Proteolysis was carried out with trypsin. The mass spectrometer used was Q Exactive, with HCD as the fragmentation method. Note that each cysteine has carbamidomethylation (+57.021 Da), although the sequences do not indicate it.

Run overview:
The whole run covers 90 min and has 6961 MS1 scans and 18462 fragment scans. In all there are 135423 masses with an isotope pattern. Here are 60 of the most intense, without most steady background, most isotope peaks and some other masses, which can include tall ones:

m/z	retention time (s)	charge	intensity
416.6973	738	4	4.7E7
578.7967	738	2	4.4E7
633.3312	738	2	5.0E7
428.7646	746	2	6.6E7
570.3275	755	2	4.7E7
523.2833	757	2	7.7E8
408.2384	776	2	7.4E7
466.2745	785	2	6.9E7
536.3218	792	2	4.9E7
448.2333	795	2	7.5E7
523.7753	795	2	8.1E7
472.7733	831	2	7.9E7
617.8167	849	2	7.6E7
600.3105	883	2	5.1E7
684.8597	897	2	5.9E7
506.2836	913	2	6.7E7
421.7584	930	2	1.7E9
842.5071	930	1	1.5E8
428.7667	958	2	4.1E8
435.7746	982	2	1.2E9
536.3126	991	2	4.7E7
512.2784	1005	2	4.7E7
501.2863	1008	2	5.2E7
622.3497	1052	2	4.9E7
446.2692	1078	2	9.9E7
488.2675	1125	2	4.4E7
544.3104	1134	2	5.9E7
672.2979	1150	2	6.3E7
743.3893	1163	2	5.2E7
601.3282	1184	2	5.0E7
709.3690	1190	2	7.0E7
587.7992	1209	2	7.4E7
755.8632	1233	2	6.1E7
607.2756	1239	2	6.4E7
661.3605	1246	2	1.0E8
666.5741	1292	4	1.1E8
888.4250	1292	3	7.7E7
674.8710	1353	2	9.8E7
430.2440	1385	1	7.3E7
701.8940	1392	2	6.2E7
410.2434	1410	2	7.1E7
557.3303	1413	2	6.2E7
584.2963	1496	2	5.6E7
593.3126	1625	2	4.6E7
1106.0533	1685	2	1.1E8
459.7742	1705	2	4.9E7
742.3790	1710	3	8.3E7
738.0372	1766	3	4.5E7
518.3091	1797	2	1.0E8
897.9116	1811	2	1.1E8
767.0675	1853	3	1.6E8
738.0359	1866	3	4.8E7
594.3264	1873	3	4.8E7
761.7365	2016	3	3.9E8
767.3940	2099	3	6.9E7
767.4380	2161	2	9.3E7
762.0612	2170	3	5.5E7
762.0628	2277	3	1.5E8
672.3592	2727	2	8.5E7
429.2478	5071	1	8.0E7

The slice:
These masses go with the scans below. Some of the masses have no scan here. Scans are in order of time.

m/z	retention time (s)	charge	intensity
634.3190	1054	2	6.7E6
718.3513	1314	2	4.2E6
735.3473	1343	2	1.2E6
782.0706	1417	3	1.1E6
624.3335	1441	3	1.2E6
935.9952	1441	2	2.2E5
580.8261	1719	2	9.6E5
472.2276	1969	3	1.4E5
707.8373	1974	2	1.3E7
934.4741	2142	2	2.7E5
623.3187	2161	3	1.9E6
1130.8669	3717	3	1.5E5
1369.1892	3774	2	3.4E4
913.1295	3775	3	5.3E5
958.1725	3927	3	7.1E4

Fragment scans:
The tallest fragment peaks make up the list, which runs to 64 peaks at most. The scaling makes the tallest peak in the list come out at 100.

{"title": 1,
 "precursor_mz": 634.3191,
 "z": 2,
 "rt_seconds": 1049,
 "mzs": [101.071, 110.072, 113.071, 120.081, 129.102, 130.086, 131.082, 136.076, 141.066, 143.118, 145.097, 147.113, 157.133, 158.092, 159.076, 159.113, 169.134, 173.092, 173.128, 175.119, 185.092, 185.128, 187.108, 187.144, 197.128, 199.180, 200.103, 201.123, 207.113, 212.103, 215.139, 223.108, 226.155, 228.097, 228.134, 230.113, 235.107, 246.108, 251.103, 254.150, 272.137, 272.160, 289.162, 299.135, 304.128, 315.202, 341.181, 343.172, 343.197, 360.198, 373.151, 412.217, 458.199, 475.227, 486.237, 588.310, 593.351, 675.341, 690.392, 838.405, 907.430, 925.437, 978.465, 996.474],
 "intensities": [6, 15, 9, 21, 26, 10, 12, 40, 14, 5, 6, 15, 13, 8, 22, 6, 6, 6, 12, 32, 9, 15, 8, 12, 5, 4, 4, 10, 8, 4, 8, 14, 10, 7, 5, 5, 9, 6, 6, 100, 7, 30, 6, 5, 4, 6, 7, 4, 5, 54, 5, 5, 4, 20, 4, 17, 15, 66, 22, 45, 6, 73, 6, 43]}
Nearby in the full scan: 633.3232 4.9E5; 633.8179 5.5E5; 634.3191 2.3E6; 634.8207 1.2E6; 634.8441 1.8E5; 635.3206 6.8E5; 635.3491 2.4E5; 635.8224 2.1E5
Proposed peptide: GTLASYSLDANR (prob. 0.99)
Matched peaks:
b3-H2O: 254.150
y8: 925.437
y6: 675.341
y3: 360.198
y7: 838.405
y9: 996.474
Y immonium: 136.076
y1: 175.119
b3: 272.160
b2: 159.076
y4: 475.227
y5: 588.310
int LA: 185.128
b2-H2O: 141.066
int SY-CO: 223.108
int LA-CO: 157.133
int SL-CO: 173.128
a2: 131.082
int TL-CO: 187.144
int SL: 201.123
int TL: 215.139
y1-NH3: 158.092
y2-NH3: 272.137
y2: 289.162
y9-H2O: 978.465
y8-H2O: 907.430
a4: 315.202
int SY: 251.103
b4: 343.197
b5-H2O: 412.217
int TL-H2O: 197.128
y3-NH3: 343.172
y4-NH3: 458.199

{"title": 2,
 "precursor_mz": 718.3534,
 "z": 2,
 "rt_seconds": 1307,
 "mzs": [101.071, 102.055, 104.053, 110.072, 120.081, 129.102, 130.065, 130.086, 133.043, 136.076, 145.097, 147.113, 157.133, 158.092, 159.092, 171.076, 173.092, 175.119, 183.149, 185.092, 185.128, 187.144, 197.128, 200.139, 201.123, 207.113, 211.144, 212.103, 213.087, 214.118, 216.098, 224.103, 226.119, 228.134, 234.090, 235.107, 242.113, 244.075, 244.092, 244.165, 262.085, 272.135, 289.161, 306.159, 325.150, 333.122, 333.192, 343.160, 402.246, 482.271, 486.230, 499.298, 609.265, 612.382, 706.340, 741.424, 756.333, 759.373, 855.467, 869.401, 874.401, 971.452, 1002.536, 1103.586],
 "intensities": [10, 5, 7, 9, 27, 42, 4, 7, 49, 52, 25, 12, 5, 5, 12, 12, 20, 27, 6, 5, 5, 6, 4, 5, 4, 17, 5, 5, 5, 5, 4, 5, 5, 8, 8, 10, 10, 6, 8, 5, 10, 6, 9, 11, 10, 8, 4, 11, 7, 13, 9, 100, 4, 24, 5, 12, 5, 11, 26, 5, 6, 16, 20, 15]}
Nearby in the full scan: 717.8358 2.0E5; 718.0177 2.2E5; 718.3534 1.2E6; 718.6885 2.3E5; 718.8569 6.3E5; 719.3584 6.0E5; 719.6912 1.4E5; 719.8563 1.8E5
Proposed peptide: TACTFNEIPLNR (prob. 0.99)
Matched peaks:
y4: 499.298
C(cam) immonium: 133.043
y1: 175.119
F immonium: 120.081
y7: 855.467
a2: 145.097
y5: 612.382
y8: 1002.536
b2: 173.092
y9: 1103.586
y4-NH3: 482.271
y6: 741.424
int CT: 262.085
y2: 289.161
int NE: 244.092
int LN: 228.134
int CT-CO: 234.090
b3: 333.122
y3: 402.246
y2-NH3: 272.135
int IP-CO: 183.149
int CT-H2O: 244.075
int LN-CO: 200.139
E immonium: 102.055
int IP: 211.144
y1-NH3: 158.092
int NE-CO: 216.098

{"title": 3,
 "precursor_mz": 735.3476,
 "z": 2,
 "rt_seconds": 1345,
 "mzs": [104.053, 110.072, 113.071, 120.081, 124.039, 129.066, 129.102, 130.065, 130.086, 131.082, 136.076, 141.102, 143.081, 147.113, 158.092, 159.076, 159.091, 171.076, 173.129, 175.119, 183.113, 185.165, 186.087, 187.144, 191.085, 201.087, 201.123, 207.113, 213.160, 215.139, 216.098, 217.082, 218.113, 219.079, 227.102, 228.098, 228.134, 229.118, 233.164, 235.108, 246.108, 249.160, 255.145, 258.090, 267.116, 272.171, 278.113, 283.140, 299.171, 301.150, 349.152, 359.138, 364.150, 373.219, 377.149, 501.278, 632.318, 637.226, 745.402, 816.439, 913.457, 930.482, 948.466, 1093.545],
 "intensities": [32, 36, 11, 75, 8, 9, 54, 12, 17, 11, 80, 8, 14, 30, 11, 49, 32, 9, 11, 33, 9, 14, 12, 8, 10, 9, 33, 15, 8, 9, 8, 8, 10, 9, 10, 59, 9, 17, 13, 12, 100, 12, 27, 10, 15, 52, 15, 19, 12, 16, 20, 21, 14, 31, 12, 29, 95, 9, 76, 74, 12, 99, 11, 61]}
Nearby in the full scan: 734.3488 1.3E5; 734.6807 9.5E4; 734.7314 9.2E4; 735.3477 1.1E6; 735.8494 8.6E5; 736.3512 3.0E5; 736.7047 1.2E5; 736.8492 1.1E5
Proposed peptide: TGSMYNAIMQTPR (prob. 0.99)
Matched peaks:
b3: 246.108
y8: 930.482
y5: 632.318
Y immonium: 136.076
y6: 745.402
y7: 816.439
y9: 1093.545
b3-H2O: 228.098
y2: 272.171
b2: 159.076
y1: 175.119
M immonium: 104.053
y3: 373.219
y4: 501.278
y2-NH3: 255.145
b4-H2O: 359.138
a4: 349.152
int YN: 278.113
int NA: 186.087
y8-NH3: 913.457
int NAI: 299.171
b4: 377.149
a2: 131.082
y1-NH3: 158.092
int SM-CO: 191.085
a3: 218.113
int SM: 219.079
b6-NH3: 637.226

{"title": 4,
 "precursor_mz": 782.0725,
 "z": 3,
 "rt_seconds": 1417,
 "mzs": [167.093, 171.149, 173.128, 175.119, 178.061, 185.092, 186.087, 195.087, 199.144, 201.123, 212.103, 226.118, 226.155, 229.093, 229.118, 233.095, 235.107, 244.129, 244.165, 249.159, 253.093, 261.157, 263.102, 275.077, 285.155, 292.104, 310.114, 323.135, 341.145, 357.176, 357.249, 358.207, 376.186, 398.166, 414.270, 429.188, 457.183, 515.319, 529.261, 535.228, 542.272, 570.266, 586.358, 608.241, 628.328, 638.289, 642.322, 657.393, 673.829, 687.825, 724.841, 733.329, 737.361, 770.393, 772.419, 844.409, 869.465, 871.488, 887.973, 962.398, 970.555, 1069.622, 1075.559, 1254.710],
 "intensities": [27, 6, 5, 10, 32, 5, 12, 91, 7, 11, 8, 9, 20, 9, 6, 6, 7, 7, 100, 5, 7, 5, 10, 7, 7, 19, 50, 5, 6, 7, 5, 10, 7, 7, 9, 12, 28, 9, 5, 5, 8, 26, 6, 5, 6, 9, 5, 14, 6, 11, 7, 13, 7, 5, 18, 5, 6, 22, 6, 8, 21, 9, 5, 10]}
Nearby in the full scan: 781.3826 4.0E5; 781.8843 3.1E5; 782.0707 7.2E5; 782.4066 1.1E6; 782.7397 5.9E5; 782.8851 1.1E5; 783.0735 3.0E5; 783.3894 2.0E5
Proposed peptide: GHDFLYNDKGQVVVDAATGLPK (prob. 0.99)
Matched peaks:
y2: 244.165
b2: 195.087
b3: 310.114
b4: 457.183
a2: 167.093
b5: 570.266
y9: 871.488
y10: 970.555
y2-H2O: 226.155
b3-H2O: 292.104
y8: 772.419
y7: 657.393
b6: 733.329
int GQ: 186.087
a4: 429.188
b12²⁺: 687.825
int DF: 263.102
y13: 1254.710
y5: 515.319
b11²⁺: 638.289
y4: 414.270
y11: 1069.622
b4²⁺: 229.093
a5: 542.272
b8: 962.398
int HD: 253.093
int DF-CO: 235.107
int GQV: 285.155
int DFL: 376.186
int DK: 244.129
int VDAA: 357.176
b13²⁺: 737.361
int VV: 199.144
int VV-CO: 171.149
y6: 586.358
y17²⁺: 887.973
b15²⁺: 844.409
y5-H2O²⁺: 249.159
y20²⁺: 1075.559
int FL: 261.157
y3: 357.249

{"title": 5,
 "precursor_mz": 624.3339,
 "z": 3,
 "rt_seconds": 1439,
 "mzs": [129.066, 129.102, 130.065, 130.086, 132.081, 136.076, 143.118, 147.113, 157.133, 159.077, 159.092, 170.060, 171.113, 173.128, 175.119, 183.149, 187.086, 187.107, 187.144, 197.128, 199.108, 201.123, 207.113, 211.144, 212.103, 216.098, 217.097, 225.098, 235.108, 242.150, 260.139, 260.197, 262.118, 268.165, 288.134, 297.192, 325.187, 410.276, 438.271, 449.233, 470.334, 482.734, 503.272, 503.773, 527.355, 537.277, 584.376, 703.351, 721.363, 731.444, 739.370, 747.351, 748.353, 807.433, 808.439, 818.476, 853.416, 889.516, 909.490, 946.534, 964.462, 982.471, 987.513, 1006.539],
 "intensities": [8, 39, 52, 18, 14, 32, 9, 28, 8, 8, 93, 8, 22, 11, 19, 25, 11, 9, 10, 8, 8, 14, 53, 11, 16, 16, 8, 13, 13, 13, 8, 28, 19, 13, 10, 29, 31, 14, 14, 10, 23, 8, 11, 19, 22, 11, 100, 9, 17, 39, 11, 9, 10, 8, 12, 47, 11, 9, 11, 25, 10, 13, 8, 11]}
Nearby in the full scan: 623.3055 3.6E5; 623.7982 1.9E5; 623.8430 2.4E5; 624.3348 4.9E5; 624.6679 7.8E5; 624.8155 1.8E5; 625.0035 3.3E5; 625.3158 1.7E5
Proposed peptide: LQSHATTWGASFGGPIIK (prob. 0.99)
Matched peaks:
y6: 584.376
W immonium: 159.092
int SF-CO: 207.113
y8: 818.476
y7: 731.444
y1-H2O: 129.102
int GGPI: 325.187
y1: 147.113
y2: 260.197
int PI-CO: 183.149
y10: 946.534
y4: 470.334
y5: 527.355
int FGG: 262.118
y1-NH3: 130.086
b7-H2O: 721.363
int QS: 216.098
int GGP: 212.103
b9: 982.471
int GPI: 268.165
b2: 242.150
int SH: 225.098
int SF: 235.108
b7: 739.370
int PI: 211.144
b5: 537.277
b9-H2O: 964.462
y3²⁺: 187.144
int TW: 288.134
y9: 889.516
b9-H2O²⁺: 482.734
int SF-H2O: 217.097
b5-H2O²⁺: 260.139
int AS: 159.077
int GA: 129.066

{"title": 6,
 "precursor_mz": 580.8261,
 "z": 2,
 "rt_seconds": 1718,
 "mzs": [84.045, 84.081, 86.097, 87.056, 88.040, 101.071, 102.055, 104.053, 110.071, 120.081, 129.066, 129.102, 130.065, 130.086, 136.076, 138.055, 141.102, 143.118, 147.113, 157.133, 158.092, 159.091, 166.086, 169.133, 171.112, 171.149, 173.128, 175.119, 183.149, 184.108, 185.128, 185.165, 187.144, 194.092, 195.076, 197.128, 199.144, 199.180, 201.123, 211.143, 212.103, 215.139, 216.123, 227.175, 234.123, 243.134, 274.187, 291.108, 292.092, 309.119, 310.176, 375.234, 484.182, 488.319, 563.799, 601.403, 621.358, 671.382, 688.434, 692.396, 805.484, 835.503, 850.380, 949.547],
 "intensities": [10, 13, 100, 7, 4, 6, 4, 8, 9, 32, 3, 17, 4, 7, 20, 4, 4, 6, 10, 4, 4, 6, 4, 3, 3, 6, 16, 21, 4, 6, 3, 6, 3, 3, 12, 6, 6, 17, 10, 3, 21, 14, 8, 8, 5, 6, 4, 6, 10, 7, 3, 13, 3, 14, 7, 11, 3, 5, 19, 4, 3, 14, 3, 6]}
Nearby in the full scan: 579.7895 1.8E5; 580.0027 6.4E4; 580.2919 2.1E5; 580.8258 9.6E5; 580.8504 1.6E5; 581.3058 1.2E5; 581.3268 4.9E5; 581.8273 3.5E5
Proposed peptide: NPNFSLLTVR (prob. 0.99)
Matched peaks:
L/I immonium: 86.097
F immonium: 120.081
y1: 175.119
b2: 212.103
y6: 688.434
int LL-CO: 199.180
int SL-CO: 173.128
int LT: 215.139
y4: 488.319
y7: 835.503
y3: 375.234
b2-NH3: 195.076
y5: 601.403
int SL: 201.123
int LL: 227.175
b3-NH3: 309.119
a1: 87.056
y8: 949.547
a2: 184.108
int LT-H2O: 197.128
y2: 274.187
y1-NH3: 158.092
int LT-CO: 187.144
b2-H2O: 194.092

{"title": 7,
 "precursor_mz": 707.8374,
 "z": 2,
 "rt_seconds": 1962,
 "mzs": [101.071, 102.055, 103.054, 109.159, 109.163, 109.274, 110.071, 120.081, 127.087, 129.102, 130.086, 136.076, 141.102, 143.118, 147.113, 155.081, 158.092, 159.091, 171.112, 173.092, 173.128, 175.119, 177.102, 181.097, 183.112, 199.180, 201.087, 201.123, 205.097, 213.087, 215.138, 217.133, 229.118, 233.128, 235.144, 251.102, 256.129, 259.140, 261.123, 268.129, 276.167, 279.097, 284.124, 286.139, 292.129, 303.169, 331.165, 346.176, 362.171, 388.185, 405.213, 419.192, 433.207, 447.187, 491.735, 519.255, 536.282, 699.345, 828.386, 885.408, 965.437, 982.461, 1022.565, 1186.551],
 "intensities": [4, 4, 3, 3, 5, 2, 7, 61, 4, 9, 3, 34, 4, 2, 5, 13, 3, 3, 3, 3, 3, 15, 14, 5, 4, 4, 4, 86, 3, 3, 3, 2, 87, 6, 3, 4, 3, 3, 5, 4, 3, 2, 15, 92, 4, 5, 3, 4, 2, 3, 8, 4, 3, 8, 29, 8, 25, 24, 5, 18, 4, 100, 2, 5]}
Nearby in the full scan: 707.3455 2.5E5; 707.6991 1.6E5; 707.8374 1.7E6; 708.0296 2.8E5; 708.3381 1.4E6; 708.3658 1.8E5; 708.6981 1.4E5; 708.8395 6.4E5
Proposed peptide: DLGFPGEYPYTR (prob. 0.99)
Matched peaks:
y8: 982.461
b3: 286.139
b2: 229.118
a2: 201.123
F immonium: 120.081
Y immonium: 136.076
y8²⁺: 491.735
y4: 536.282
y5: 699.345
y7: 885.408
int PGE: 284.124
y1: 175.119
int GF-CO: 177.102
int PG: 155.081
int PGEY: 447.187
y4-NH3: 519.255
a4: 405.213
int YP-CO: 233.128
y6: 828.386
y10: 1186.551
int YP: 261.123
int PG-CO: 127.087
b3-H2O: 268.129
E immonium: 102.055
y8-NH3: 965.437
int LG: 171.112
b4: 433.207
y2-NH3: 259.140
y2: 276.167
int GF: 205.097
y1-NH3: 158.092
int LG-CO: 143.118
int PYT: 362.171

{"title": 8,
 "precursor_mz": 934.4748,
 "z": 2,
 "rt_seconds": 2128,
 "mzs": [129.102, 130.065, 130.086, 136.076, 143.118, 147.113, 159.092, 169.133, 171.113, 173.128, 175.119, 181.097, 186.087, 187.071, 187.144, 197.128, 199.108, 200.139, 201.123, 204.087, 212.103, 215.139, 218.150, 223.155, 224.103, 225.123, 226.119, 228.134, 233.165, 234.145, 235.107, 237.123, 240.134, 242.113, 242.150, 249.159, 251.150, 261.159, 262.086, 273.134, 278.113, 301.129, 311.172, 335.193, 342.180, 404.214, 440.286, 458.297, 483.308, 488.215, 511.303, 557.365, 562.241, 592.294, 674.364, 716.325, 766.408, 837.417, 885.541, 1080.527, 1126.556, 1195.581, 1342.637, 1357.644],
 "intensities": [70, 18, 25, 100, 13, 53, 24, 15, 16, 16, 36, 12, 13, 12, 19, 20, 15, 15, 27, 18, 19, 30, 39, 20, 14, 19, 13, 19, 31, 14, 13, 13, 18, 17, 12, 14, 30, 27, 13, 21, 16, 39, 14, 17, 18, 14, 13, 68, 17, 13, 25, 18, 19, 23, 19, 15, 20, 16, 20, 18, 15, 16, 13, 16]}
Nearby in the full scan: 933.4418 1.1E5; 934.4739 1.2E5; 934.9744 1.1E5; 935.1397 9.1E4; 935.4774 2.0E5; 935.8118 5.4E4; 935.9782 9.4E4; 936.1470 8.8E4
Proposed peptide: FLLHYNFPPFSTGEAK (prob. 0.99)
Matched peaks:
Y immonium: 136.076
y1-H2O: 129.102
y1: 147.113
y2: 218.150
a2: 233.165
y2-NH3: 201.123
b2: 261.159
y1-NH3: 130.086
b4: 511.303
y6: 592.294
b5: 674.364
int HYNF: 562.241
y10: 1080.527
int FPP: 342.180
a4: 483.308
y12: 1357.644
y2-H2O: 200.139
y4: 404.214

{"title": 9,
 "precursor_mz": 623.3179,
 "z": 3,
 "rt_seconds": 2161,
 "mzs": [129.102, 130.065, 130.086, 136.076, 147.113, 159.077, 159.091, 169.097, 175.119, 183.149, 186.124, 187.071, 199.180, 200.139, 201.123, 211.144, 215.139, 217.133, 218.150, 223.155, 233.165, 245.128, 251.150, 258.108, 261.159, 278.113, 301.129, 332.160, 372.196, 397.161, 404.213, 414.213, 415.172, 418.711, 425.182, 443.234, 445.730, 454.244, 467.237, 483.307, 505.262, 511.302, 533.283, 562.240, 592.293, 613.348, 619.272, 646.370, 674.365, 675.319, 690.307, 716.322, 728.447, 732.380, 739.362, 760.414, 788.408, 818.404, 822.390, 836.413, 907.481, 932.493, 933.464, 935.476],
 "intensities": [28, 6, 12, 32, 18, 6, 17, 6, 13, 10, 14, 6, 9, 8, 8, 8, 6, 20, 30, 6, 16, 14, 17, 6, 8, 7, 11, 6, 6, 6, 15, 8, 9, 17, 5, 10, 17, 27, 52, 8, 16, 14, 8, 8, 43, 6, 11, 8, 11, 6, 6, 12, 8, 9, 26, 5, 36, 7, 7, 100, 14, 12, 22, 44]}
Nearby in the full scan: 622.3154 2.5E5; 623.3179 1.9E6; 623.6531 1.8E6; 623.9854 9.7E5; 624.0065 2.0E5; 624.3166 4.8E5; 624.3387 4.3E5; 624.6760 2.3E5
Same neutral mass as scan 8, in a different charge state. Recurring here: that scan's b2, b4, b5, y1, y2, y4 and y6.
Proposed peptide: FLLHYNFPPFSTGEAK (prob. 0.99)
Matched peaks:
y8: 836.413
y9²⁺: 467.237
b7: 935.476
y6: 592.293
b6: 788.408
Y immonium: 136.076
y2: 218.150
y1-H2O: 129.102
y7: 739.362
y9: 933.464
int FP-CO: 217.133
y1: 147.113
int LH: 251.150
y8²⁺: 418.711
a2: 233.165
y5: 505.262
y4: 404.213
a7: 907.481
int FP: 245.128
b4: 511.302
y1-NH3: 130.086
int PFSTGE: 619.272
b5: 674.365
int HY: 301.129
int HYN: 415.172
int LHY: 414.213
a5: 646.370
a4: 483.307
int HYNF: 562.240
y2-H2O: 200.139
b2: 261.159
y2-NH3: 201.123
y8-H2O: 818.404
int YN: 278.113
int LH-CO: 223.155
int GE: 187.071
int TG: 159.077
int PFS: 332.160
int GEA: 258.108
a6: 760.414
int YNF: 425.182

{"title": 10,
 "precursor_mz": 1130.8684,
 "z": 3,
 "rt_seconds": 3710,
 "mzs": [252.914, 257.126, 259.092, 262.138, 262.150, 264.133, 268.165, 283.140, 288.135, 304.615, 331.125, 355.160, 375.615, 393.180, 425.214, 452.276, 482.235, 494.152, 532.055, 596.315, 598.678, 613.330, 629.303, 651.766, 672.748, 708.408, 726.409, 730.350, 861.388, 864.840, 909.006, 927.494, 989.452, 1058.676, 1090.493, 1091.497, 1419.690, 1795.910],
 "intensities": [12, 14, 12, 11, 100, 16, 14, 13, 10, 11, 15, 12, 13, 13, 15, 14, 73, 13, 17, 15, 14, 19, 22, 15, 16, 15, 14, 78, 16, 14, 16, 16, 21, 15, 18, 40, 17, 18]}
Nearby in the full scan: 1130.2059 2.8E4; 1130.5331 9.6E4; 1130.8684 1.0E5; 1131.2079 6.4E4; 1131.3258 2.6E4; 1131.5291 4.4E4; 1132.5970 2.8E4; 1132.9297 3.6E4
Proposed peptide: AALTAGQIAEEAQYFSFGTNDLTQMTFGYSR isolated at M+2 (prob. 0.80); AALTAGQIAEEAQYFSFGTN(deam)DLTQMTFGYSR isolated at M+1 (prob. 0.05)
Matched peaks for the leading candidate:
y2: 262.150
y6: 730.350
y4: 482.235
y9 13C: 1091.497
y5: 629.303
y8: 989.452
b7: 613.330
y9: 1090.493
y7: 861.388
int TND: 331.125
y3: 425.214
b8-H2O: 708.408
b8: 726.409
int AGQ: 257.126
int EE: 259.092

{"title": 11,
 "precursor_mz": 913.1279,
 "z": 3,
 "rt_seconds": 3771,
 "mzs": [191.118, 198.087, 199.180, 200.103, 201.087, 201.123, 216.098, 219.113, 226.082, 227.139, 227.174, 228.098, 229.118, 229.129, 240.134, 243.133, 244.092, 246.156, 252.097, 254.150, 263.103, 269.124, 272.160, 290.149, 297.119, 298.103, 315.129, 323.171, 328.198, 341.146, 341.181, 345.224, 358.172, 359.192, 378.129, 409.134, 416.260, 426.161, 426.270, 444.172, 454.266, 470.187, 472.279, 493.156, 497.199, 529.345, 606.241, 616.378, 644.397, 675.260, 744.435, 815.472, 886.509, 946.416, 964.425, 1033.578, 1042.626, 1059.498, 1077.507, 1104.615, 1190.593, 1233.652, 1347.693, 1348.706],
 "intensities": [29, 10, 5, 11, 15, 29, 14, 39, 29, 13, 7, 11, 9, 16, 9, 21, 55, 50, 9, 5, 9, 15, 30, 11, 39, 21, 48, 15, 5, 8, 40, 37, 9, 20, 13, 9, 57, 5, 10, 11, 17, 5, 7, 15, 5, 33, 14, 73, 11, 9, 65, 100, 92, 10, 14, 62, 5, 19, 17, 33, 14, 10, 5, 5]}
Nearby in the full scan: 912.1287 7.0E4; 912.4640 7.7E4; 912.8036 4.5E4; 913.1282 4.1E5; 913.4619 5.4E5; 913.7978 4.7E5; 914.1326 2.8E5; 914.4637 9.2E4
Proposed peptide: TGLSIDDM(ox)DLIEANEAFAAQSIAVAR (prob. 0.90)
Matched peaks:
y8: 815.472
y9: 886.509
y6: 616.378
y7: 744.435
y10: 1033.578
y4: 416.260
int NE: 244.092
y2: 246.156
int EAN: 315.129
b4-H2O: 341.181
int EAN-H2O: 297.119
int AF: 219.113
y3: 345.224
y11: 1104.615
y5: 529.345
b3: 272.160
int AF-CO: 191.118
int NE-H2O: 226.082
int LS: 201.123
int IE: 243.133
b4: 359.192
b5-H2O: 454.266
y2-NH3: 229.129
int EA: 201.087
int QS: 216.098
int AFA: 290.149
int EANE: 444.172
int AQ: 200.103
int QS-H2O: 198.087
y12: 1233.652
int AAQS: 358.172
int ID: 229.118
int LI: 227.174
b5: 472.279
int LI-CO: 199.180
y13 13C: 1348.706
y13: 1347.693
b3-H2O: 254.150
y3-NH3: 328.198

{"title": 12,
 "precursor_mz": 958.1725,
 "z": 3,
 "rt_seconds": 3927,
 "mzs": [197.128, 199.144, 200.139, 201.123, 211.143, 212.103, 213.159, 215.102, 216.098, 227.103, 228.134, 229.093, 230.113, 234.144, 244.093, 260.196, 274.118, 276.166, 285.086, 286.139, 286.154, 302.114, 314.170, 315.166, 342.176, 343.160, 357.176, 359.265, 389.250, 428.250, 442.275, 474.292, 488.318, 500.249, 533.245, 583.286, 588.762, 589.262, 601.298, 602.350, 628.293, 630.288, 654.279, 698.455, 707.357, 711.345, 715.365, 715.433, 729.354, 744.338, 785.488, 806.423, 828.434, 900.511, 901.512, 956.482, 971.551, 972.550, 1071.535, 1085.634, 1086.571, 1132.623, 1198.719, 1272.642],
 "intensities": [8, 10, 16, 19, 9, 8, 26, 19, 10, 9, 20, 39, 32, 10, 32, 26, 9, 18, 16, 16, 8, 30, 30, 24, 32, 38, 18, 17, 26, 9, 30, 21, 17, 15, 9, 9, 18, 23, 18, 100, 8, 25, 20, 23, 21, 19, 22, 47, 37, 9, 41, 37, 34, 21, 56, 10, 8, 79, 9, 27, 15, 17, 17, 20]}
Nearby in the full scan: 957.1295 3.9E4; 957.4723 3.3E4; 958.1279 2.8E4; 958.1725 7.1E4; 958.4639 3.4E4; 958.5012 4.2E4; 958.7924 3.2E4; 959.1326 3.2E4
Proposed peptide: VVDWTQVQSGPSCTQLLAWLGADVIK isolated at M+1 (prob. 0.90)
Matched peaks:
y6: 602.350
y9: 972.550
y8: 901.512
y7: 715.433
int GADV: 343.160
b6: 729.354
int GAD: 244.093
b3: 314.170
y10: 1085.634
y2: 260.196
int VQS: 315.166
y4: 474.292
b6-H2O: 711.345
int LGAD: 357.176
b5: 601.298
y11: 1198.719
y3: 359.265
int ADV: 286.139
b4: 500.249
b2: 199.144
b8: 956.482
b5-H2O: 583.286

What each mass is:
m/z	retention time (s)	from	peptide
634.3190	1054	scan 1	GTLASYSLDANR
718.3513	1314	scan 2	TACTFNEIPLNR
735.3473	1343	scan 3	TGSMYNAIMQTPR
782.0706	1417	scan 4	GHDFLYNDKGQVVVDAATGLPK
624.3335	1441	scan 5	LQSHATTWGASFGGPIIK
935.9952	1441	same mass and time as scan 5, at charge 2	LQSHATTWGASFGGPIIK
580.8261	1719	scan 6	NPNFSLLTVR
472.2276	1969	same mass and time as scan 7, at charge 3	DLGFPGEYPYTR
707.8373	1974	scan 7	DLGFPGEYPYTR
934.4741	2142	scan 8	FLLHYNFPPFSTGEAK
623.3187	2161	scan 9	FLLHYNFPPFSTGEAK
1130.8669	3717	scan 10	AALTAGQIAEEAQYFSFGTNDLTQMTFGYSR isolated at M+2 (uncertain)
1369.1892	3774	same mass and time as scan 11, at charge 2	TGLSIDDM(ox)DLIEANEAFAAQSIAVAR
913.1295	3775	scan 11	TGLSIDDM(ox)DLIEANEAFAAQSIAVAR
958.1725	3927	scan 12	VVDWTQVQSGPSCTQLLAWLGADVIK isolated at M+1